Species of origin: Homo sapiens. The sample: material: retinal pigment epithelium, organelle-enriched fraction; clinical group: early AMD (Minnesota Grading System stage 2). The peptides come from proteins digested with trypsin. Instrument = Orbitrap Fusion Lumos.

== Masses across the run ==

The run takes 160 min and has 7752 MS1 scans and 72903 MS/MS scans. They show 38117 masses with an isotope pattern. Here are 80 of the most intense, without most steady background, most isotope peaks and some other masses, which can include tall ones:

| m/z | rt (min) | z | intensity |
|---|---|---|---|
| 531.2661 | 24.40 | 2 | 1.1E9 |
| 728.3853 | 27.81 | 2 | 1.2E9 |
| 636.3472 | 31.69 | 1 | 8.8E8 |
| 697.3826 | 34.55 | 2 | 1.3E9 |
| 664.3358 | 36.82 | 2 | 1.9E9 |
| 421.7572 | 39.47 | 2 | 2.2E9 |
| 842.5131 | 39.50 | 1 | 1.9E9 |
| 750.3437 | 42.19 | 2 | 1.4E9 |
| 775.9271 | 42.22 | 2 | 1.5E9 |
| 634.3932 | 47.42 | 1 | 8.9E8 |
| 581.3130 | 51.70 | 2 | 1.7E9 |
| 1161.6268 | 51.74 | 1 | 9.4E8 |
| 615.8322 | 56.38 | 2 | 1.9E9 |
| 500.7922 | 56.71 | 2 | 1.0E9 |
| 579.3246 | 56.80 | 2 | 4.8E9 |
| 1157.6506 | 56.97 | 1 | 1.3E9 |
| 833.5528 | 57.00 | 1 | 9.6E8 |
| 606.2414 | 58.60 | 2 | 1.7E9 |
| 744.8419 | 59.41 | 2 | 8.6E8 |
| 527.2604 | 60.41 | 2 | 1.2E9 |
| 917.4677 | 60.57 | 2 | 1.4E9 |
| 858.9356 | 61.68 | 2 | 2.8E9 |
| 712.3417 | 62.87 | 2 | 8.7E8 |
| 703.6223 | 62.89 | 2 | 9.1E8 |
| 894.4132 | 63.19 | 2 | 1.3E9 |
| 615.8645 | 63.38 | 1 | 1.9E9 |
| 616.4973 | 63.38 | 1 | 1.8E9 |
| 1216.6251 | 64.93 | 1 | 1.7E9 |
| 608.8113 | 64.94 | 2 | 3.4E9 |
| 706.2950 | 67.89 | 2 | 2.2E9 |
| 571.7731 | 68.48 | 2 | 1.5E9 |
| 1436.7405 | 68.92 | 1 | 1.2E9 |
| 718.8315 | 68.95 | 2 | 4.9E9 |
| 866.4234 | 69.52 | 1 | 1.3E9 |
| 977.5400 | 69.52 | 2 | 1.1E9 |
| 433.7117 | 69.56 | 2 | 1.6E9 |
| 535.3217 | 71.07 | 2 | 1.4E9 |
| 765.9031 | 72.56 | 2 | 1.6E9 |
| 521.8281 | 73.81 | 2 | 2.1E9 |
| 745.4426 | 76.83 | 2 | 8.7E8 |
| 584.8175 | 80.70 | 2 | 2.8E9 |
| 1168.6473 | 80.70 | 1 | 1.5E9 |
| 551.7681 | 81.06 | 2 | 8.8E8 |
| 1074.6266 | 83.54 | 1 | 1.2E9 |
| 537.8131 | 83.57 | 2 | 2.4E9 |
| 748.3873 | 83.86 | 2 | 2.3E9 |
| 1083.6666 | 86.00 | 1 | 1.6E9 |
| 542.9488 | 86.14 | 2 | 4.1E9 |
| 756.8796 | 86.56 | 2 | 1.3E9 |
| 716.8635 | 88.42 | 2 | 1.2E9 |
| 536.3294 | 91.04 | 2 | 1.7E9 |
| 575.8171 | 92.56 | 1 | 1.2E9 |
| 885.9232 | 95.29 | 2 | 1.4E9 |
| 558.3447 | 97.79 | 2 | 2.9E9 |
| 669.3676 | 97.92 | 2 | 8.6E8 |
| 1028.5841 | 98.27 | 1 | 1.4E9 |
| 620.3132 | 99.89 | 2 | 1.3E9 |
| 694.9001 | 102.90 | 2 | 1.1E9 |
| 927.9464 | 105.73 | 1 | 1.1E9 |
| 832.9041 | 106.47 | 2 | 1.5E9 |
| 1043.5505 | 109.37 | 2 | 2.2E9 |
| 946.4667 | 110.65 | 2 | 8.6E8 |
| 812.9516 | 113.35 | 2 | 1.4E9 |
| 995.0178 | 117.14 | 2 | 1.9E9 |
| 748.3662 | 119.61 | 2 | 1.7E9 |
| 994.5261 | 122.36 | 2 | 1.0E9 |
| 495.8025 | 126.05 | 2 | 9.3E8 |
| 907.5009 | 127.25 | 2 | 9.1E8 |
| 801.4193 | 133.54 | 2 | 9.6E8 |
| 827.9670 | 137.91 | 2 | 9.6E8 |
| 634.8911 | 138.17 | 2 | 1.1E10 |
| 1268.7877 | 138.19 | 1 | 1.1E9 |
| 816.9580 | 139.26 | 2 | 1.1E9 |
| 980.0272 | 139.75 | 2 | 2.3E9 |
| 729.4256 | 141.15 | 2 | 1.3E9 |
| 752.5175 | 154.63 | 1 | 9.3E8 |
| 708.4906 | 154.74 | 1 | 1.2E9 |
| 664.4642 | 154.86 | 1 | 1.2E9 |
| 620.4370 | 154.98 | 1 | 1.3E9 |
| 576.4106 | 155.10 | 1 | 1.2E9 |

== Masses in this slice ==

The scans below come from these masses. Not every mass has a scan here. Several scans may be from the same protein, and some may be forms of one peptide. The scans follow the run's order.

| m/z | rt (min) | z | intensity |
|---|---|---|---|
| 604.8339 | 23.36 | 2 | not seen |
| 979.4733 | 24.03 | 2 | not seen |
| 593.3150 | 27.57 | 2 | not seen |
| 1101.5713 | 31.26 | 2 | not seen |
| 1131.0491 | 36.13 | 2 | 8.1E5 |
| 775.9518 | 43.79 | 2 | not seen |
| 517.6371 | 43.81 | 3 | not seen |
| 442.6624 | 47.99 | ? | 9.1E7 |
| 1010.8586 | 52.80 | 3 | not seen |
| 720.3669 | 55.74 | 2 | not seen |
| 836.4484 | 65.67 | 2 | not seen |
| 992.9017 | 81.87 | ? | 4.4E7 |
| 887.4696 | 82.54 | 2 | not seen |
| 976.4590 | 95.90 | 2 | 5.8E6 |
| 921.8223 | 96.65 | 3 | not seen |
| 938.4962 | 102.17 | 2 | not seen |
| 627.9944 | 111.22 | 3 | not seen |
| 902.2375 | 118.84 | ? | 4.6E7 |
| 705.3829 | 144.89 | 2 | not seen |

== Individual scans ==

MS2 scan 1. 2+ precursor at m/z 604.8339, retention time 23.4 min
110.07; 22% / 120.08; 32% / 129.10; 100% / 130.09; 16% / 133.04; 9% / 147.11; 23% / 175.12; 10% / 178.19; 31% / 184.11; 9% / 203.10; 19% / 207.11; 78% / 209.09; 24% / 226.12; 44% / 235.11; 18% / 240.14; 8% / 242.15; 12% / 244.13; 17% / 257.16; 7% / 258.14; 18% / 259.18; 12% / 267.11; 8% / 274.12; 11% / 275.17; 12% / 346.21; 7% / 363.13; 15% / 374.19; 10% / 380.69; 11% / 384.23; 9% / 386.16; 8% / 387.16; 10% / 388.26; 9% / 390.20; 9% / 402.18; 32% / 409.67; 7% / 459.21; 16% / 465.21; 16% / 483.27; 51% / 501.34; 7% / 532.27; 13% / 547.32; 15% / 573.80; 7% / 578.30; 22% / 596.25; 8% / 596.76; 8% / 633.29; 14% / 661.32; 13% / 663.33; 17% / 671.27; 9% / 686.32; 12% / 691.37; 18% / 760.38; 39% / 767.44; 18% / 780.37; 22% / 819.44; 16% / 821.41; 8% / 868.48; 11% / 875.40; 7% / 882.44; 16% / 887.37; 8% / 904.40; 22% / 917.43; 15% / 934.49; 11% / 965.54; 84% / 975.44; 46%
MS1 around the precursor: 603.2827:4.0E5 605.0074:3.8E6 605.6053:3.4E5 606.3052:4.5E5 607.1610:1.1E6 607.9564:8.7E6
Candidates, best first:
1) DKPTHEILQK: almost certain
From: Phosphorylase b kinase regulatory subunit beta (PHKB, Q93100)
Peaks accounted for:
110.07; 22% [immonium H] / 120.08; 32% [?] / 129.10; 100% [y1-H2O] / 130.09; 16% [y1-NH3] / 133.04; 9% [?] / 147.11; 23% [y1] / 175.12; 10% [?] / 178.19; 31% [?] / 184.11; 9% [?] / 203.10; 19% [?] / 207.11; 78% [?] / 209.09; 24% [?] / 226.12; 44% [b2-H2O] / 235.11; 18% [?] / 240.14; 8% [?] / 242.15; 12% [?] / 244.13; 17% [b2] / 257.16; 7% [y2-H2O] / 258.14; 18% [y2-NH3] / 259.18; 12% [?] / 267.11; 8% [?] / 274.12; 11% [?] / 275.17; 12% [y2] / 346.21; 7% [?] / 363.13; 15% [?] / 374.19; 10% [?] / 380.69; 11% [?] / 384.23; 9% [y6++] / 386.16; 8% [?] / 387.16; 10% [?] / 388.26; 9% [y3] / 390.20; 9% [?] / 402.18; 32% [?] / 409.67; 7% [?] / 459.21; 16% [?] / 465.21; 16% [int PTHE] / 483.27; 51% [y8++] / 501.34; 7% [y4] / 532.27; 13% [?] / 547.32; 15% [y9++] / 573.80; 7% [?] / 578.30; 22% [int PTHEI] / 596.25; 8% [?] / 596.76; 8% [?] / 633.29; 14% [?] / 661.32; 13% [?] / 663.33; 17% [?] / 671.27; 9% [?] / 686.32; 12% [?] / 691.37; 18% [int PTHEIL] / 760.38; 39% [?] / 767.44; 18% [y6] / 780.37; 22% [?] / 819.44; 16% [?] / 821.41; 8% [b7] / 868.48; 11% [y7] / 875.40; 7% [?] / 882.44; 16% [?] / 887.37; 8% [?] / 904.40; 22% [?] / 917.43; 15% [?] / 934.49; 11% [b8] / 965.54; 84% [y8] / 975.44; 46% [?]

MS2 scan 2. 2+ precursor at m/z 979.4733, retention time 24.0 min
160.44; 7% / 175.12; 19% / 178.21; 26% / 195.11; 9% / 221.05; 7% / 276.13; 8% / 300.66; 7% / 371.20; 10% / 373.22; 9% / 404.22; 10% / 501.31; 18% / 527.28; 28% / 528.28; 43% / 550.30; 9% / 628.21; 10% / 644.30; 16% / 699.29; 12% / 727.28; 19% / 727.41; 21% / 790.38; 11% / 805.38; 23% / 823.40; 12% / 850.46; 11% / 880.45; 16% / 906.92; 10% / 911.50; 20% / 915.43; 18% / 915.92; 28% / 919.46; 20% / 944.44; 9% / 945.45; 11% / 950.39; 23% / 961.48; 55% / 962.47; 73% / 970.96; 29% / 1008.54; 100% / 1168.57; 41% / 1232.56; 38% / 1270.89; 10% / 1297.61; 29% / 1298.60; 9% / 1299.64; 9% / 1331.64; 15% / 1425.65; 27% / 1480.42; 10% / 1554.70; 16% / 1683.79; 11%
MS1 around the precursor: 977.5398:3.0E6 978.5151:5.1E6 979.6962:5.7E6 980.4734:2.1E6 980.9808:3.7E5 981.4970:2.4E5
Candidates, best first:
1) KFQEQEC[Carbamidomethyl]PPSPEPTRK: almost certain
From: Ras-related protein R-Ras2 (RRAS2, P62070)
Peaks accounted for:
160.44; 7% [?] / 175.12; 19% [?] / 178.21; 26% [?] / 195.11; 9% [?] / 221.05; 7% [?] / 276.13; 8% [?] / 300.66; 7% [?] / 371.20; 10% [?] / 373.22; 9% [?] / 404.22; 10% [?] / 501.31; 18% [y4] / 527.28; 28% [?] / 528.28; 43% [?] / 550.30; 9% [?] / 628.21; 10% [?] / 644.30; 16% [b5-NH3] / 699.29; 12% [?] / 727.28; 19% [?] / 727.41; 21% [y6] / 790.38; 11% [b6] / 805.38; 23% [?] / 823.40; 12% [?] / 850.46; 11% [?] / 880.45; 16% [?] / 906.92; 10% [y15-NH3++] / 911.50; 20% [y8] / 915.43; 18% [y15++] / 915.92; 28% [y15++ isotope] / 919.46; 20% [?] / 944.44; 9% [?] / 945.45; 11% [?] / 950.39; 23% [b7] / 961.48; 55% [?] / 962.47; 73% [?] / 970.96; 29% [precursor-NH3++] / 1008.54; 100% [y9] / 1168.57; 41% [y10] / 1232.56; 38% [?] / 1270.89; 10% [?] / 1297.61; 29% [y11] / 1298.60; 9% [?] / 1299.64; 9% [?] / 1331.64; 15% [?] / 1425.65; 27% [y12] / 1480.42; 10% [?] / 1554.70; 16% [b13] / 1683.79; 11% [?]

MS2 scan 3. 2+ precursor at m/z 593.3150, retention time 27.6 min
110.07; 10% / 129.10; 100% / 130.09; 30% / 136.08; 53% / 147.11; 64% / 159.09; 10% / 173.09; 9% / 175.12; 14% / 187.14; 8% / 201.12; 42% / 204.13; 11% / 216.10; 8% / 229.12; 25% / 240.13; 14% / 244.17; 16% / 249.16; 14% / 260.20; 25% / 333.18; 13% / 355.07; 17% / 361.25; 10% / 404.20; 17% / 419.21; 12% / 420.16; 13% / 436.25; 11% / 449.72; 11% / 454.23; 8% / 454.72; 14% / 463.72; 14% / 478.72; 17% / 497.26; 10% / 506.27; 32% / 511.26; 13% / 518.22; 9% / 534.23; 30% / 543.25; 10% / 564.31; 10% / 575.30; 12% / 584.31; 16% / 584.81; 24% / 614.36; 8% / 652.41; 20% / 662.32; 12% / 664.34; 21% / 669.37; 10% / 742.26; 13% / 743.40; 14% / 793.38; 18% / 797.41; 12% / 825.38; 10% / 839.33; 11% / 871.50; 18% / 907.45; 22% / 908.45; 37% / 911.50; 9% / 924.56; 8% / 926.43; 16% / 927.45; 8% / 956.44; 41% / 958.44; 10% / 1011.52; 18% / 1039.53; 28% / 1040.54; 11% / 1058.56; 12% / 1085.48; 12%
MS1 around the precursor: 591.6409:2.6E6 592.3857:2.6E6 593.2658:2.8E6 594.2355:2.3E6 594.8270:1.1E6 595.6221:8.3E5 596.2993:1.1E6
Candidates, best first:
1) RFDDKYTLK: almost certain
From: Signal peptidase complex subunit 2 (SPCS2, Q15005)
Peaks accounted for:
110.07; 10% [?] / 129.10; 100% [y1-H2O] / 130.09; 30% [y1-NH3] / 136.08; 53% [immonium Y] / 147.11; 64% [y1] / 159.09; 10% [?] / 173.09; 9% [?] / 175.12; 14% [?] / 187.14; 8% [?] / 201.12; 42% [?] / 204.13; 11% [?] / 216.10; 8% [?] / 229.12; 25% [?] / 240.13; 14% [?] / 244.17; 16% [?] / 249.16; 14% [?] / 260.20; 25% [y2] / 333.18; 13% [?] / 355.07; 17% [?] / 361.25; 10% [y3] / 404.20; 17% [b6-H2O++] / 419.21; 12% [b3] / 420.16; 13% [?] / 436.25; 11% [?] / 449.72; 11% [?] / 454.23; 8% [?] / 454.72; 14% [b7-H2O++] / 463.72; 14% [b7++] / 478.72; 17% [?] / 497.26; 10% [?] / 506.27; 32% [y8-H2O++] / 511.26; 13% [b8-H2O++] / 518.22; 9% [?] / 534.23; 30% [b4] / 543.25; 10% [?] / 564.31; 10% [?] / 575.30; 12% [?] / 584.31; 16% [precursor-H2O++] / 584.81; 24% [precursor-NH3++] / 614.36; 8% [?] / 652.41; 20% [y5] / 662.32; 12% [b5] / 664.34; 21% [?] / 669.37; 10% [?] / 742.26; 13% [?] / 743.40; 14% [?] / 793.38; 18% [?] / 797.41; 12% [?] / 825.38; 10% [b6] / 839.33; 11% [?] / 871.50; 18% [?] / 907.45; 22% [?] / 908.45; 37% [?] / 911.50; 9% [?] / 924.56; 8% [?] / 926.43; 16% [b7] / 927.45; 8% [?] / 956.44; 41% [?] / 958.44; 10% [?] / 1011.52; 18% [y8-H2O] / 1039.53; 28% [b8] / 1040.54; 11% [?] / 1058.56; 12% [?] / 1085.48; 12% [?]

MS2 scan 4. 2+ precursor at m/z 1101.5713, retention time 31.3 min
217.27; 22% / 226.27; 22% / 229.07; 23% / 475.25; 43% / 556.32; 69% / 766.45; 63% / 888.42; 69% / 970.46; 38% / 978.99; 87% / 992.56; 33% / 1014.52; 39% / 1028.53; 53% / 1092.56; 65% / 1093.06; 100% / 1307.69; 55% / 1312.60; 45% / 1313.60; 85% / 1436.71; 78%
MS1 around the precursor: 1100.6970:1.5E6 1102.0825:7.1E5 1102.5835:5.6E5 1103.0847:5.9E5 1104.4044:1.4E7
Candidates, best first:
1) RSPSKPLPEVTDEYKNDVK: highly likely
From: Lupus La protein (SSB, P05455)
Peaks accounted for:
217.27; 22% [?] / 226.27; 22% [?] / 229.07; 23% [?] / 475.25; 43% [y4] / 556.32; 69% [b5] / 766.45; 63% [b7] / 888.42; 69% [?] / 970.46; 38% [b17-NH3++] / 978.99; 87% [b17++] / 992.56; 33% [b9] / 1014.52; 39% [y18-H2O++] / 1028.53; 53% [b18++] / 1092.56; 65% [precursor-H2O++] / 1093.06; 100% [precursor-NH3++] / 1307.69; 55% [b12] / 1312.60; 45% [?] / 1313.60; 85% [?] / 1436.71; 78% [b13]

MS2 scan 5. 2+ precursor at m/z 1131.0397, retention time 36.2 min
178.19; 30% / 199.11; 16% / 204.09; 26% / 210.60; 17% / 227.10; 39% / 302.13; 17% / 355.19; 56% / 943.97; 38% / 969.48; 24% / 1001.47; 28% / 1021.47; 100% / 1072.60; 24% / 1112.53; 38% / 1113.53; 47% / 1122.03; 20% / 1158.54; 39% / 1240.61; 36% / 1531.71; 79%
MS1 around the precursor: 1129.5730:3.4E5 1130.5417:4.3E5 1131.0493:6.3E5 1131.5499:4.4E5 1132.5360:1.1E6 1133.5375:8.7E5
Candidates, best first:
1) SEGTPEKPLYHPC[Carbamidomethyl]VC[Carbamidomethyl]TGSIK at M+1: about even
From: E3 ubiquitin-protein ligase MARCHF6 (MARCHF6, O60337), if the peptide is right
Peaks accounted for:
178.19; 30% [?] / 199.11; 16% [?] / 204.09; 26% [?] / 210.60; 17% [?] / 227.10; 39% [?] / 302.13; 17% [?] / 355.19; 56% [int PEK] / 943.97; 38% [?] / 969.48; 24% [?] / 1001.47; 28% [?] / 1021.47; 100% [y9] / 1072.60; 24% [?] / 1112.53; 38% [?] / 1113.53; 47% [?] / 1122.03; 20% [precursor-NH3++] / 1158.54; 39% [y10] / 1240.61; 36% [?] / 1531.71; 79% [y13]

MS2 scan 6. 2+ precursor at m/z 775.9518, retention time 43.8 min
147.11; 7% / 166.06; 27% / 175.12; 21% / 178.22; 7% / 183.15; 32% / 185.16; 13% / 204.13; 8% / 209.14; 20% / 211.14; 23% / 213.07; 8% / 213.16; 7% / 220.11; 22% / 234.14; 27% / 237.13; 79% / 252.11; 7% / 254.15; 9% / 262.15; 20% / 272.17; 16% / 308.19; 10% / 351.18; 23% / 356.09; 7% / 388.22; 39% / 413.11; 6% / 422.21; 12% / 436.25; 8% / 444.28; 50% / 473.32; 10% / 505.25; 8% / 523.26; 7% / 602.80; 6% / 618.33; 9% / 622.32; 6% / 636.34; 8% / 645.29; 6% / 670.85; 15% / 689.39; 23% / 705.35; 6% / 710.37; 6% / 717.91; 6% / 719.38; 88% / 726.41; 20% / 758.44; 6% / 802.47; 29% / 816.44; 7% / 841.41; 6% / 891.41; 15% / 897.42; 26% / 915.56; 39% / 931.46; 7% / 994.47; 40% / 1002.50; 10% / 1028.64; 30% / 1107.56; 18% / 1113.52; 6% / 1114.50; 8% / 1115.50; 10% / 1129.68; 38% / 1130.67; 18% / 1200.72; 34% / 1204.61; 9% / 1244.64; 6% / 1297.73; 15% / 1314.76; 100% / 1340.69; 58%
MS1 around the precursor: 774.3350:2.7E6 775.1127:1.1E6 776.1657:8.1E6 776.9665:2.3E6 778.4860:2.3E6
Candidates, best first:
1) VHNATLILSEGLKR: almost certain
From: Glycine dehydrogenase (decarboxylating), mitochondrial (GLDC, P23378)
Peaks accounted for:
147.11; 7% [?] / 166.06; 27% [?] / 175.12; 21% [y1] / 178.22; 7% [?] / 183.15; 32% [?] / 185.16; 13% [?] / 204.13; 8% [?] / 209.14; 20% [a2] / 211.14; 23% [?] / 213.07; 8% [?] / 213.16; 7% [?] / 220.11; 22% [?] / 234.14; 27% [?] / 237.13; 79% [b2] / 252.11; 7% [int HN] / 254.15; 9% [?] / 262.15; 20% [?] / 272.17; 16% [?] / 308.19; 10% [?] / 351.18; 23% [b3] / 356.09; 7% [?] / 388.22; 39% [?] / 413.11; 6% [?] / 422.21; 12% [b4] / 436.25; 8% [?] / 444.28; 50% [?] / 473.32; 10% [y4] / 505.25; 8% [b5-H2O] / 523.26; 7% [b5] / 602.80; 6% [?] / 618.33; 9% [b6-H2O] / 622.32; 6% [?] / 636.34; 8% [b6] / 645.29; 6% [?] / 670.85; 15% [?] / 689.39; 23% [y6] / 705.35; 6% [?] / 710.37; 6% [?] / 717.91; 6% [y13-NH3++] / 719.38; 88% [?] / 726.41; 20% [y13++] / 758.44; 6% [?] / 802.47; 29% [y7] / 816.44; 7% [?] / 841.41; 6% [?] / 891.41; 15% [?] / 897.42; 26% [?] / 915.56; 39% [y8] / 931.46; 7% [?] / 994.47; 40% [?] / 1002.50; 10% [?] / 1028.64; 30% [y9] / 1107.56; 18% [?] / 1113.52; 6% [?] / 1114.50; 8% [?] / 1115.50; 10% [?] / 1129.68; 38% [y10] / 1130.67; 18% [?] / 1200.72; 34% [y11] / 1204.61; 9% [?] / 1244.64; 6% [?] / 1297.73; 15% [y12-NH3] / 1314.76; 100% [y12] / 1340.69; 58% [?]
Probably mixed in: IPPLQADKEDPISK/2 at m/z 775.92, with y1 at 147.11, b2 at 211.14, y2 at 234.14, b3 at 308.19, y4 at 444.28, y7 at 816.44, y9 at 1002.50, b10 at 1107.56, b11 at 1204.61, y12 at 1340.69

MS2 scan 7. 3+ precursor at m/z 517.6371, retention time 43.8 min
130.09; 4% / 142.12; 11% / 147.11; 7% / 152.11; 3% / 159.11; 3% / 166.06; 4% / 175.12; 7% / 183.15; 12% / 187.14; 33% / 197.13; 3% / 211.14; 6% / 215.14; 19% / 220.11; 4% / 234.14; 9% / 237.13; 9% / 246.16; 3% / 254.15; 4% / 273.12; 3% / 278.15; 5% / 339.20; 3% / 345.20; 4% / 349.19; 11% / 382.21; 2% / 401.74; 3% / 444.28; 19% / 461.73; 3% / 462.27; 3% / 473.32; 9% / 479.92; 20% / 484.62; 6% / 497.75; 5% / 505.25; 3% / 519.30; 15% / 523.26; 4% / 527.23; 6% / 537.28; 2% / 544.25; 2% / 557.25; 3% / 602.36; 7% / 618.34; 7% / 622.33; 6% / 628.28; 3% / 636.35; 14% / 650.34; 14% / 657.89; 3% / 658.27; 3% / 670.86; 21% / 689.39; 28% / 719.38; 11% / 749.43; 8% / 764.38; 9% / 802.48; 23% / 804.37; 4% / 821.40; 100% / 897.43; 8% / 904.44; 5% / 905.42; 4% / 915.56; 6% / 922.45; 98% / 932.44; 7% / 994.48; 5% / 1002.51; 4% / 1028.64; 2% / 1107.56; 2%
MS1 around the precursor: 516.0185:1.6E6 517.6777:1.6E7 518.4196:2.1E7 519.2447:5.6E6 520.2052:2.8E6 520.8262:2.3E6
Same neutral mass as scan 6, in a different charge state and at about the same time. The peaks in common include that scan's b5, b6, y1, y4, y6, y7, y8 and y9.
Candidates, best first:
1) VHNATLILSEGLKR: almost certain
From: Glycine dehydrogenase (decarboxylating), mitochondrial (GLDC, P23378)
Peaks accounted for:
130.09; 4% [?] / 142.12; 11% [?] / 147.11; 7% [?] / 152.11; 3% [?] / 159.11; 3% [?] / 166.06; 4% [?] / 175.12; 7% [y1] / 183.15; 12% [?] / 187.14; 33% [?] / 197.13; 3% [?] / 211.14; 6% [?] / 215.14; 19% [?] / 220.11; 4% [?] / 234.14; 9% [?] / 237.13; 9% [b2] / 246.16; 3% [?] / 254.15; 4% [?] / 273.12; 3% [?] / 278.15; 5% [?] / 339.20; 3% [?] / 345.20; 4% [y6++] / 349.19; 11% [?] / 382.21; 2% [?] / 401.74; 3% [y7++] / 444.28; 19% [?] / 461.73; 3% [?] / 462.27; 3% [?] / 473.32; 9% [y4] / 479.92; 20% [?] / 484.62; 6% [y13+++] / 497.75; 5% [?] / 505.25; 3% [b5-H2O] / 519.30; 15% [?] / 523.26; 4% [b5] / 527.23; 6% [?] / 537.28; 2% [?] / 544.25; 2% [?] / 557.25; 3% [?] / 602.36; 7% [y5] / 618.34; 7% [b6-H2O] / 622.33; 6% [?] / 628.28; 3% [?] / 636.35; 14% [b6] / 650.34; 14% [?] / 657.89; 3% [y12++] / 658.27; 3% [?] / 670.86; 21% [?] / 689.39; 28% [y6] / 719.38; 11% [?] / 749.43; 8% [b7] / 764.38; 9% [?] / 802.48; 23% [y7] / 804.37; 4% [?] / 821.40; 100% [?] / 897.43; 8% [?] / 904.44; 5% [?] / 905.42; 4% [?] / 915.56; 6% [y8] / 922.45; 98% [?] / 932.44; 7% [?] / 994.48; 5% [?] / 1002.51; 4% [?] / 1028.64; 2% [y9] / 1107.56; 2% [?]
Probably mixed in: ITGNMGLAMK/2 at m/z 518.27, with y1 at 147.11, b2 at 215.14, y2 at 278.15, y3 at 349.19, y4 at 462.27, y5 at 519.30, y6 at 650.34, y7 at 764.38, y8 at 821.40, y9 at 922.45

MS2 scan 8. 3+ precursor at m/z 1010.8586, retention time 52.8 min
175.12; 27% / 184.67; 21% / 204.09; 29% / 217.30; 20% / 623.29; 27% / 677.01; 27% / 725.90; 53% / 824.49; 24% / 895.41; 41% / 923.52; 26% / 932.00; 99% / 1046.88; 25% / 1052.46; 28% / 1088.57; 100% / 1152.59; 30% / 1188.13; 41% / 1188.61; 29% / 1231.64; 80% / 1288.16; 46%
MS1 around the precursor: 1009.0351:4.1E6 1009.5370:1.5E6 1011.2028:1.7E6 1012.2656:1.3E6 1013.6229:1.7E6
Candidates, best first:
1) AAQGQLSAQGGAQPSVEAPAAPRPTATQLTR: highly likely
From: Mitochondrial glutamate carrier 1 (SLC25A22, Q9H936)
Peaks accounted for:
175.12; 27% [y1] / 184.67; 21% [?] / 204.09; 29% [?] / 217.30; 20% [?] / 623.29; 27% [?] / 677.01; 27% [?] / 725.90; 53% [y14++] / 824.49; 24% [?] / 895.41; 41% [b10-NH3] / 923.52; 26% [?] / 932.00; 99% [y18++] / 1046.88; 25% [?] / 1052.46; 28% [?] / 1088.57; 100% [y22++] / 1152.59; 30% [y23++] / 1188.13; 41% [y24++] / 1188.61; 29% [?] / 1231.64; 80% [y25++] / 1288.16; 46% [y26++]

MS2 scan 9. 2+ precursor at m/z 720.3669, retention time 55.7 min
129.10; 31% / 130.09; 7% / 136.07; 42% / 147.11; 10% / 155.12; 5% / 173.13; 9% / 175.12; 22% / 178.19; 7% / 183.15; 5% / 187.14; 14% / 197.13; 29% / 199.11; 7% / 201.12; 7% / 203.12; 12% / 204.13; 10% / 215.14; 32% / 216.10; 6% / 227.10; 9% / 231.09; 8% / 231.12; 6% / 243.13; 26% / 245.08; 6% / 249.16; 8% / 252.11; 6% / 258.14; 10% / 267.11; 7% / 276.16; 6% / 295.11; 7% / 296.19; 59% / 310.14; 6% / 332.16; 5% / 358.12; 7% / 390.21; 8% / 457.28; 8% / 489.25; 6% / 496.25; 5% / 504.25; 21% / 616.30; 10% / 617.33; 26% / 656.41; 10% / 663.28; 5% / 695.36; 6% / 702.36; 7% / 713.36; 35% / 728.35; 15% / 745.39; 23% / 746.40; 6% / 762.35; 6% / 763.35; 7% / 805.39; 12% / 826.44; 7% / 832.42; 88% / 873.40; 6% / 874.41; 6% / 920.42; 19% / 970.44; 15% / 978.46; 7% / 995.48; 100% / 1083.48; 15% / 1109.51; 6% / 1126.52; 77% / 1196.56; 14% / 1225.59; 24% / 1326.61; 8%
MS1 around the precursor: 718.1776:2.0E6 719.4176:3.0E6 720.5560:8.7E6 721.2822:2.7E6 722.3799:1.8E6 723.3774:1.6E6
Candidates, best first:
1) LTVMYSQINGASR: almost certain
From: E3 ubiquitin/ISG15 ligase TRIM25 (TRIM25, Q14258)
Peaks accounted for:
129.10; 31% [?] / 130.09; 7% [?] / 136.07; 42% [immonium Y] / 147.11; 10% [?] / 155.12; 5% [?] / 173.13; 9% [int TV-CO] / 175.12; 22% [y1] / 178.19; 7% [?] / 183.15; 5% [?] / 187.14; 14% [a2] / 197.13; 29% [b2-H2O] / 199.11; 7% [?] / 201.12; 7% [int TV] / 203.12; 12% [?] / 204.13; 10% [?] / 215.14; 32% [b2] / 216.10; 6% [int SQ] / 227.10; 9% [?] / 231.09; 8% [?] / 231.12; 6% [?] / 243.13; 26% [?] / 245.08; 6% [?] / 249.16; 8% [?] / 252.11; 6% [?] / 258.14; 10% [?] / 267.11; 7% [int MY-CO] / 276.16; 6% [?] / 295.11; 7% [int MY] / 296.19; 59% [b3-H2O] / 310.14; 6% [?] / 332.16; 5% [int TVM] / 358.12; 7% [?] / 390.21; 8% [y4] / 457.28; 8% [?] / 489.25; 6% [?] / 496.25; 5% [?] / 504.25; 21% [y5] / 616.30; 10% [?] / 617.33; 26% [y6] / 656.41; 10% [?] / 663.28; 5% [?] / 695.36; 6% [?] / 702.36; 7% [?] / 713.36; 35% [?] / 728.35; 15% [?] / 745.39; 23% [y7] / 746.40; 6% [?] / 762.35; 6% [?] / 763.35; 7% [?] / 805.39; 12% [b7-H2O] / 826.44; 7% [?] / 832.42; 88% [y8] / 873.40; 6% [?] / 874.41; 6% [?] / 920.42; 19% [?] / 970.44; 15% [?] / 978.46; 7% [y9-NH3] / 995.48; 100% [y9] / 1083.48; 15% [?] / 1109.51; 6% [y10-NH3] / 1126.52; 77% [y10] / 1196.56; 14% [?] / 1225.59; 24% [y11] / 1326.61; 8% [?]

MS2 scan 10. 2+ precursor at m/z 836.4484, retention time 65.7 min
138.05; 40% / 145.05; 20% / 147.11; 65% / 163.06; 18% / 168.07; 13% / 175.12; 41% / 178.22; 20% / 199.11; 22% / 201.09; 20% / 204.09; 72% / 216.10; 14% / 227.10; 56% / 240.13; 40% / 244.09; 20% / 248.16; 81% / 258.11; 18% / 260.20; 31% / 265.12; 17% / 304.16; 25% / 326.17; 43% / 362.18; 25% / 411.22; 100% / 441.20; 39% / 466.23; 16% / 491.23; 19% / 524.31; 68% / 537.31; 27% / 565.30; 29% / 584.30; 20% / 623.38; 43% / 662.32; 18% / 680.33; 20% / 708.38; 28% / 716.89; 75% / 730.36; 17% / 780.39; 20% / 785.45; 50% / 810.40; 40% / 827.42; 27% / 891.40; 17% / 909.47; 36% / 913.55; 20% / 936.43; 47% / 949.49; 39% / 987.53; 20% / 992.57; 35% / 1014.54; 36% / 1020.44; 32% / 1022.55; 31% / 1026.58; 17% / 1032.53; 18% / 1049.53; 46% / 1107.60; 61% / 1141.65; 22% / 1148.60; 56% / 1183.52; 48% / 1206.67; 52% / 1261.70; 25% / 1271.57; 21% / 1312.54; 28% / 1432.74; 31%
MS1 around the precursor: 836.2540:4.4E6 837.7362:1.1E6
Candidates, best first:
1) [Gln->pyro-Glu]-QKPEVDQQIVIYTK: almost certain
From: Tetraspanin-5 (TSPAN5, P62079)
Peaks accounted for:
138.05; 40% [?] / 145.05; 20% [?] / 147.11; 65% [y1] / 163.06; 18% [?] / 168.07; 13% [?] / 175.12; 41% [?] / 178.22; 20% [?] / 199.11; 22% [int PE-CO] / 201.09; 20% [?] / 204.09; 72% [?] / 216.10; 14% [int DQ-CO] / 227.10; 56% [int PE] / 240.13; 40% [b2] / 244.09; 20% [int DQ] / 248.16; 81% [y2] / 258.11; 18% [?] / 260.20; 31% [?] / 265.12; 17% [int YT] / 304.16; 25% [?] / 326.17; 43% [int PEV] / 362.18; 25% [?] / 411.22; 100% [y3] / 441.20; 39% [int PEVD] / 466.23; 16% [b4] / 491.23; 19% [?] / 524.31; 68% [y4] / 537.31; 27% [a5] / 565.30; 29% [b5] / 584.30; 20% [?] / 623.38; 43% [y5] / 662.32; 18% [b6-H2O] / 680.33; 20% [b6] / 708.38; 28% [y12-NH3++] / 716.89; 75% [y12++] / 730.36; 17% [?] / 780.39; 20% [?] / 785.45; 50% [?] / 810.40; 40% [?] / 827.42; 27% [?] / 891.40; 17% [?] / 909.47; 36% [?] / 913.55; 20% [?] / 936.43; 47% [b8] / 949.49; 39% [?] / 987.53; 20% [?] / 992.57; 35% [y8] / 1014.54; 36% [?] / 1020.44; 32% [?] / 1022.55; 31% [?] / 1026.58; 17% [?] / 1032.53; 18% [?] / 1049.53; 46% [b9] / 1107.60; 61% [y9] / 1141.65; 22% [?] / 1148.60; 56% [b10] / 1183.52; 48% [?] / 1206.67; 52% [y10] / 1261.70; 25% [?] / 1271.57; 21% [?] / 1312.54; 28% [?] / 1432.74; 31% [?]

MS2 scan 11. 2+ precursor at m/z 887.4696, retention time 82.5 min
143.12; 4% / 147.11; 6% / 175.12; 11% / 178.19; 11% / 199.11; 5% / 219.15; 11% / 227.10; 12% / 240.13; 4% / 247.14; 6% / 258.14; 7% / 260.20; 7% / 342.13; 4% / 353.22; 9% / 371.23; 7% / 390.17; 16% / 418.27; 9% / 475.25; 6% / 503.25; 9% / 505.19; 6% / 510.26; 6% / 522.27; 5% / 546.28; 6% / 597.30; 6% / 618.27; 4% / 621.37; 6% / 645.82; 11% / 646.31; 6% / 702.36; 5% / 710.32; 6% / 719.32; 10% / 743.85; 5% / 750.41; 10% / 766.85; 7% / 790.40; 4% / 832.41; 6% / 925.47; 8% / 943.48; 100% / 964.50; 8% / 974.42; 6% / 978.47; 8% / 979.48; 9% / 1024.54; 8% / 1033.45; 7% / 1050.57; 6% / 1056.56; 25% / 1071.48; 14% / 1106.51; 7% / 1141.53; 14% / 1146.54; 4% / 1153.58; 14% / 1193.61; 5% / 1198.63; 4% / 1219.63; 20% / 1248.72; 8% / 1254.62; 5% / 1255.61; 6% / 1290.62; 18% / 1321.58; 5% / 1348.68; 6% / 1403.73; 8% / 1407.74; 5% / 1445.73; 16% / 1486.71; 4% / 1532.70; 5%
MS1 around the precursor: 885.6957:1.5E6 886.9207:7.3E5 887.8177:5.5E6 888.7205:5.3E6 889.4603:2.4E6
Candidates, best first:
1) GISLLHEVDTQYSALK: almost certain
From: Cerebellar degeneration-related protein 2 (CDR2, Q01850)
Peaks accounted for:
143.12; 4% [a2] / 147.11; 6% [y1] / 175.12; 11% [?] / 178.19; 11% [?] / 199.11; 5% [?] / 219.15; 11% [?] / 227.10; 12% [?] / 240.13; 4% [b3-H2O] / 247.14; 6% [?] / 258.14; 7% [b3] / 260.20; 7% [y2] / 342.13; 4% [?] / 353.22; 9% [b4-H2O] / 371.23; 7% [b4] / 390.17; 16% [?] / 418.27; 9% [y4] / 475.25; 6% [?] / 503.25; 9% [?] / 505.19; 6% [?] / 510.26; 6% [?] / 522.27; 5% [?] / 546.28; 6% [?] / 597.30; 6% [?] / 618.27; 4% [?] / 621.37; 6% [b6] / 645.82; 11% [y11++] / 646.31; 6% [?] / 702.36; 5% [y12++] / 710.32; 6% [?] / 719.32; 10% [?] / 743.85; 5% [?] / 750.41; 10% [b7] / 766.85; 7% [?] / 790.40; 4% [?] / 832.41; 6% [?] / 925.47; 8% [y8] / 943.48; 100% [?] / 964.50; 8% [b9] / 974.42; 6% [?] / 978.47; 8% [?] / 979.48; 9% [?] / 1024.54; 8% [y9] / 1033.45; 7% [?] / 1050.57; 6% [?] / 1056.56; 25% [?] / 1071.48; 14% [?] / 1106.51; 7% [?] / 1141.53; 14% [?] / 1146.54; 4% [?] / 1153.58; 14% [y10] / 1193.61; 5% [b11] / 1198.63; 4% [?] / 1219.63; 20% [?] / 1248.72; 8% [?] / 1254.62; 5% [?] / 1255.61; 6% [?] / 1290.62; 18% [y11] / 1321.58; 5% [?] / 1348.68; 6% [?] / 1403.73; 8% [y12] / 1407.74; 5% [?] / 1445.73; 16% [?] / 1486.71; 4% [?] / 1532.70; 5% [?]
Probably mixed in: ITDPEYLPSEQDVLR/2 at m/z 887.94, with y1 at 175.12, b6 at 719.32, b7 at 832.41, y8 at 943.48, y9 at 1056.56, y10 at 1219.63, y11 at 1348.68, y12 at 1445.73

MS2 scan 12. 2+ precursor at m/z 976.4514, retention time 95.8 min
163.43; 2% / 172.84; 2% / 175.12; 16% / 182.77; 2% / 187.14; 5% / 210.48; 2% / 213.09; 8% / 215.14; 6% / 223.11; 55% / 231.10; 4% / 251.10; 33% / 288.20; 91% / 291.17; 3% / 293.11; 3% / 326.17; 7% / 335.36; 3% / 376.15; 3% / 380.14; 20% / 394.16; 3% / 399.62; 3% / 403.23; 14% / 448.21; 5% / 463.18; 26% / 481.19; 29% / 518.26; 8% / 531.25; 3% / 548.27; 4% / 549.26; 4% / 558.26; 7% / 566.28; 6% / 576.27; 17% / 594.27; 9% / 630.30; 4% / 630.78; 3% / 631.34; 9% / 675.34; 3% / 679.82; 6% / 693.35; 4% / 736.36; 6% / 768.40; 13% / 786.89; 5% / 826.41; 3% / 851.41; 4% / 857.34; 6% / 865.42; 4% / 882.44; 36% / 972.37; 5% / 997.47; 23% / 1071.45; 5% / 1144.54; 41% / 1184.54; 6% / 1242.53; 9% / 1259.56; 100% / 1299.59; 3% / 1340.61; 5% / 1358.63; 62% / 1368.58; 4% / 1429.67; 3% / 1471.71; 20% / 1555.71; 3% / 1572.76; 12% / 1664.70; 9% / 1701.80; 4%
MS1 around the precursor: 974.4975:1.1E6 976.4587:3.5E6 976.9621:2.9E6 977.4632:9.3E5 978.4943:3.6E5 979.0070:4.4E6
Candidates, best first:
1) SYETLVDFDNHLDDIR: almost certain
From: ER membrane protein complex subunit 8 (EMC8, O43402)
Peaks accounted for:
163.43; 2% [?] / 172.84; 2% [?] / 175.12; 16% [y1] / 182.77; 2% [?] / 187.14; 5% [int TL-CO] / 210.48; 2% [?] / 213.09; 8% [int ET-H2O] / 215.14; 6% [int TL] / 223.11; 55% [a2] / 231.10; 4% [int ET] / 251.10; 33% [b2] / 288.20; 91% [y2] / 291.17; 3% [?] / 293.11; 3% [int YE] / 326.17; 7% [?] / 335.36; 3% [?] / 376.15; 3% [int YET-H2O] / 380.14; 20% [b3] / 394.16; 3% [int YET] / 399.62; 3% [?] / 403.23; 14% [y3] / 448.21; 5% [?] / 463.18; 26% [b4-H2O] / 481.19; 29% [b4] / 518.26; 8% [y4] / 531.25; 3% [?] / 548.27; 4% [?] / 549.26; 4% [?] / 558.26; 7% [?] / 566.28; 6% [a5] / 576.27; 17% [b5-H2O] / 594.27; 9% [b5] / 630.30; 4% [?] / 630.78; 3% [?] / 631.34; 9% [y5] / 675.34; 3% [b6-H2O] / 679.82; 6% [y11++] / 693.35; 4% [?] / 736.36; 6% [y12++] / 768.40; 13% [y6] / 786.89; 5% [y13++] / 826.41; 3% [?] / 851.41; 4% [y14++] / 857.34; 6% [?] / 865.42; 4% [y7-NH3] / 882.44; 36% [y7] / 972.37; 5% [?] / 997.47; 23% [y8] / 1071.45; 5% [?] / 1144.54; 41% [y9] / 1184.54; 6% [?] / 1242.53; 9% [y10-NH3] / 1259.56; 100% [y10] / 1299.59; 3% [?] / 1340.61; 5% [y11-H2O] / 1358.63; 62% [y11] / 1368.58; 4% [?] / 1429.67; 3% [?] / 1471.71; 20% [y12] / 1555.71; 3% [?] / 1572.76; 12% [y13] / 1664.70; 9% [b14] / 1701.80; 4% [y14]

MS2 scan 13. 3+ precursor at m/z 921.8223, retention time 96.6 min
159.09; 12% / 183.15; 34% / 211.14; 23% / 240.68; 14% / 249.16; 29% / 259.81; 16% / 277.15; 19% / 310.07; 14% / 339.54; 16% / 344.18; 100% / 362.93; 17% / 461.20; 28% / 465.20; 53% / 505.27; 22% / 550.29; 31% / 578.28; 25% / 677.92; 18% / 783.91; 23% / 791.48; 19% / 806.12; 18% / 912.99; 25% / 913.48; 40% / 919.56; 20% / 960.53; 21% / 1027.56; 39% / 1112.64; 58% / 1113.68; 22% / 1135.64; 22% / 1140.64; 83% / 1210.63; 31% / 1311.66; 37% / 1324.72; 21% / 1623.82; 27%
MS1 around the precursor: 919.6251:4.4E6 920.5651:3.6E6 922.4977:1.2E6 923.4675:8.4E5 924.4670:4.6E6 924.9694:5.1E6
Candidates, best first:
1) SMLRPLELSLPSQTSYSENEILKK: highly likely
From: Uveal autoantigen with coiled-coil domains and ankyrin repeats (UACA, Q9BZF9)
Peaks accounted for:
159.09; 12% [?] / 183.15; 34% [?] / 211.14; 23% [?] / 240.68; 14% [?] / 249.16; 29% [?] / 259.81; 16% [?] / 277.15; 19% [?] / 310.07; 14% [?] / 339.54; 16% [?] / 344.18; 100% [?] / 362.93; 17% [?] / 461.20; 28% [?] / 465.20; 53% [?] / 505.27; 22% [b9-H2O++] / 550.29; 31% [?] / 578.28; 25% [?] / 677.92; 18% [?] / 783.91; 23% [?] / 791.48; 19% [?] / 806.12; 18% [?] / 912.99; 25% [?] / 913.48; 40% [?] / 919.56; 20% [?] / 960.53; 21% [y8] / 1027.56; 39% [b9] / 1112.64; 58% [a10] / 1113.68; 22% [?] / 1135.64; 22% [?] / 1140.64; 83% [b10] / 1210.63; 31% [y10] / 1311.66; 37% [y11] / 1324.72; 21% [b12] / 1623.82; 27% [y14]

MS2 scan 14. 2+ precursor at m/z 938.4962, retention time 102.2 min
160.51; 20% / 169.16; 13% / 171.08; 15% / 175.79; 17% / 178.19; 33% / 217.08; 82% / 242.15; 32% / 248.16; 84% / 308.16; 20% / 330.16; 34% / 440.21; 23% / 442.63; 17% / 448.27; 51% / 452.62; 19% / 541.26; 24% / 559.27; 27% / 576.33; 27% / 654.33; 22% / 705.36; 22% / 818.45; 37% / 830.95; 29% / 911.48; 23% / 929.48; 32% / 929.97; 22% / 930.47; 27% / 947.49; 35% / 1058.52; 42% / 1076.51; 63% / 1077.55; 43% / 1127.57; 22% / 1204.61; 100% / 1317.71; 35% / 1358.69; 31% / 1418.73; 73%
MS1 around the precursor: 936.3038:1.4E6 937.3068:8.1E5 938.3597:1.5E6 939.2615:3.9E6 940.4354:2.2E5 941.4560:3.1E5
Candidates, best first:
1) SEIQTLKEEIEQSLTK: almost certain
From: E3 ubiquitin/ISG15 ligase TRIM25 (TRIM25, Q14258)
Peaks accounted for:
160.51; 20% [?] / 169.16; 13% [?] / 171.08; 15% [?] / 175.79; 17% [?] / 178.19; 33% [?] / 217.08; 82% [b2] / 242.15; 32% [int IQ] / 248.16; 84% [y2] / 308.16; 20% [?] / 330.16; 34% [b3] / 440.21; 23% [b4-H2O] / 442.63; 17% [?] / 448.27; 51% [y4] / 452.62; 19% [?] / 541.26; 24% [b5-H2O] / 559.27; 27% [b5] / 576.33; 27% [y5] / 654.33; 22% [b6-H2O] / 705.36; 22% [y6] / 818.45; 37% [y7] / 830.95; 29% [?] / 911.48; 23% [b8-H2O] / 929.48; 32% [b8] / 929.97; 22% [precursor-NH3++] / 930.47; 27% [y8-NH3] / 947.49; 35% [y8] / 1058.52; 42% [b9] / 1076.51; 63% [?] / 1077.55; 43% [?] / 1127.57; 22% [?] / 1204.61; 100% [?] / 1317.71; 35% [y11] / 1358.69; 31% [?] / 1418.73; 73% [?]

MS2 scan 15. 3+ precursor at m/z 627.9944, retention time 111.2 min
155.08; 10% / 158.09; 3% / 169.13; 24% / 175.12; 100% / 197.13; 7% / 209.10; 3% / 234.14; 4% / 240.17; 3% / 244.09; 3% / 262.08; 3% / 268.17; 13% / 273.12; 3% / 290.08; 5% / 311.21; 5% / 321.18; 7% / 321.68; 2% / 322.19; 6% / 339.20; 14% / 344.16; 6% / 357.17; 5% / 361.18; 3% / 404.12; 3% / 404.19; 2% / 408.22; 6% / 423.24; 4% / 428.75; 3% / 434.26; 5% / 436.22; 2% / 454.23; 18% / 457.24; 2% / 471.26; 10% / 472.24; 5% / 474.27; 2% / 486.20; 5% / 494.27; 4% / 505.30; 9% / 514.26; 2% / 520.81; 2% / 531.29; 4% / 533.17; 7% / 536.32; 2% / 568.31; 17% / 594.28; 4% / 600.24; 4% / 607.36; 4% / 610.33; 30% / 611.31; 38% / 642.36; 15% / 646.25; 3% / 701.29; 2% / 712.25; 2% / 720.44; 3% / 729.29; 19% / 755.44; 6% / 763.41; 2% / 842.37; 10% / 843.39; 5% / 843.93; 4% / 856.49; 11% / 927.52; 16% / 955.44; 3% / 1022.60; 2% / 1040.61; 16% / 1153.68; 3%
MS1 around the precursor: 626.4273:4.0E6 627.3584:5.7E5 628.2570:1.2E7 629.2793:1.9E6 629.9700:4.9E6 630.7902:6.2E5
Candidates, best first:
1) PVC[Carbamidomethyl]ENEILATLHAISSK: almost certain
From: Glycine dehydrogenase (decarboxylating), mitochondrial (GLDC, P23378)
Peaks accounted for:
155.08; 10% [?] / 158.09; 3% [?] / 169.13; 24% [a2] / 175.12; 100% [?] / 197.13; 7% [b2] / 209.10; 3% [?] / 234.14; 4% [y2] / 240.17; 3% [?] / 244.09; 3% [?] / 262.08; 3% [?] / 268.17; 13% [?] / 273.12; 3% [?] / 290.08; 5% [?] / 311.21; 5% [?] / 321.18; 7% [y3] / 321.68; 2% [y6++] / 322.19; 6% [int LHA] / 339.20; 14% [?] / 344.16; 6% [?] / 357.17; 5% [?] / 361.18; 3% [?] / 404.12; 3% [int C[Carbamidomethyl]EN] / 404.19; 2% [?] / 408.22; 6% [?] / 423.24; 4% [int ATLH] / 428.75; 3% [y8++] / 434.26; 5% [y4] / 436.22; 2% [?] / 454.23; 18% [?] / 457.24; 2% [?] / 471.26; 10% [?] / 472.24; 5% [?] / 474.27; 2% [?] / 486.20; 5% [b4] / 494.27; 4% [?] / 505.30; 9% [y5] / 514.26; 2% [?] / 520.81; 2% [y10++] / 531.29; 4% [?] / 533.17; 7% [int C[Carbamidomethyl]ENE] / 536.32; 2% [?] / 568.31; 17% [?] / 594.28; 4% [?] / 600.24; 4% [b5] / 607.36; 4% [?] / 610.33; 30% [?] / 611.31; 38% [?] / 642.36; 15% [y6] / 646.25; 3% [?] / 701.29; 2% [a6] / 712.25; 2% [b6-NH3] / 720.44; 3% [?] / 729.29; 19% [b6] / 755.44; 6% [y7] / 763.41; 2% [y14++] / 842.37; 10% [b7] / 843.39; 5% [?] / 843.93; 4% [?] / 856.49; 11% [y8] / 927.52; 16% [y9] / 955.44; 3% [?] / 1022.60; 2% [y10-H2O] / 1040.61; 16% [y10] / 1153.68; 3% [y11]

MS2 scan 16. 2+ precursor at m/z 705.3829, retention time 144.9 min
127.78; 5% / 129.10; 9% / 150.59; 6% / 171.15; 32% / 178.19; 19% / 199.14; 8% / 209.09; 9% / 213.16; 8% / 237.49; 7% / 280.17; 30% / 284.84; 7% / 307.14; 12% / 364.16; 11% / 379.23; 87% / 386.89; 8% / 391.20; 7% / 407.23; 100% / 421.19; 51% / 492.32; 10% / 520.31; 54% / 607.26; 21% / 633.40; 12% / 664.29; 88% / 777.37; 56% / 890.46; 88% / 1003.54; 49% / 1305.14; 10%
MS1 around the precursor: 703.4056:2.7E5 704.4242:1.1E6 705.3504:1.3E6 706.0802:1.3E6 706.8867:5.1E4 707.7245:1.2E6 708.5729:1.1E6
Candidates, best first:
1) [Gln->pyro-Glu]-QPVVILLGWGGC[Carbamidomethyl]K: almost certain
From: Transmembrane protein 53 (TMEM53, Q6P2H8)
Peaks accounted for:
127.78; 5% [?] / 129.10; 9% [y1-H2O] / 150.59; 6% [?] / 171.15; 32% [int VV-CO] / 178.19; 19% [?] / 199.14; 8% [int VV] / 209.09; 9% [b2] / 213.16; 8% [int VI] / 237.49; 7% [?] / 280.17; 30% [a3] / 284.84; 7% [?] / 307.14; 12% [y2] / 364.16; 11% [y3] / 379.23; 87% [a4] / 386.89; 8% [?] / 391.20; 7% [?] / 407.23; 100% [b4] / 421.19; 51% [y4] / 492.32; 10% [a5] / 520.31; 54% [b5] / 607.26; 21% [y5] / 633.40; 12% [b6] / 664.29; 88% [y6] / 777.37; 56% [y7] / 890.46; 88% [y8] / 1003.54; 49% [y9] / 1305.14; 10% [?]

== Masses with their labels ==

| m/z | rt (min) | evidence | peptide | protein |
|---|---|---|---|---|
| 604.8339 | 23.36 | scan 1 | DKPTHEILQK | PHKB |
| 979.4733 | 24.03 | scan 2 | KFQEQEC[Carbamidomethyl]PPSPEPTRK | RRAS2 |
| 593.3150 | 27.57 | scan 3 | RFDDKYTLK | SPCS2 |
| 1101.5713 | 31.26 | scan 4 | RSPSKPLPEVTDEYKNDVK | SSB |
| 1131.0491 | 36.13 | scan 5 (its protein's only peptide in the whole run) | SEGTPEKPLYHPC[Carbamidomethyl]VC[Carbamidomethyl]TGSIK at M+1 (only a guess) | MARCHF6, if the peptide is right (rests on one peptide) |
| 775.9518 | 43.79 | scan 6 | VHNATLILSEGLKR | GLDC |
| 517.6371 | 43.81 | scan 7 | VHNATLILSEGLKR | GLDC |
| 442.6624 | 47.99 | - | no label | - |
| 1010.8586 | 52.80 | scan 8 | AAQGQLSAQGGAQPSVEAPAAPRPTATQLTR | SLC25A22 |
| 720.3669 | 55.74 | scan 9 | LTVMYSQINGASR | TRIM25 |
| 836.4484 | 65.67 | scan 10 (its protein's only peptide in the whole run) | [Gln->pyro-Glu]-QKPEVDQQIVIYTK | TSPAN5 (rests on one peptide) |
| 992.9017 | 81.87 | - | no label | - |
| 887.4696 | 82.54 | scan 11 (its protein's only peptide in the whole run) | GISLLHEVDTQYSALK | CDR2 (rests on one peptide) |
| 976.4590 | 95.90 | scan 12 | SYETLVDFDNHLDDIR | EMC8 |
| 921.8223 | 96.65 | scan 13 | SMLRPLELSLPSQTSYSENEILKK | UACA |
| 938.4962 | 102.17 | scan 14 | SEIQTLKEEIEQSLTK | TRIM25 |
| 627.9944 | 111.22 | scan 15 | PVC[Carbamidomethyl]ENEILATLHAISSK | GLDC |
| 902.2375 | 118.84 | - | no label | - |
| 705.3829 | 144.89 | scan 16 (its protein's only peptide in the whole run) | [Gln->pyro-Glu]-QPVVILLGWGGC[Carbamidomethyl]K | TMEM53 (rests on one peptide) |

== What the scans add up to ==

- Scans 6, 7 and 15: 2 peptides of Glycine dehydrogenase (decarboxylating), mitochondrial (GLDC, P23378). These scans cover residues 110-126 and 411-424 of its 1020 residues.
- Scans 9 and 14: 2 peptides of E3 ubiquitin/ISG15 ligase TRIM25 (TRIM25, Q14258). These scans cover residues 206-218 and 286-301 of its 630 residues.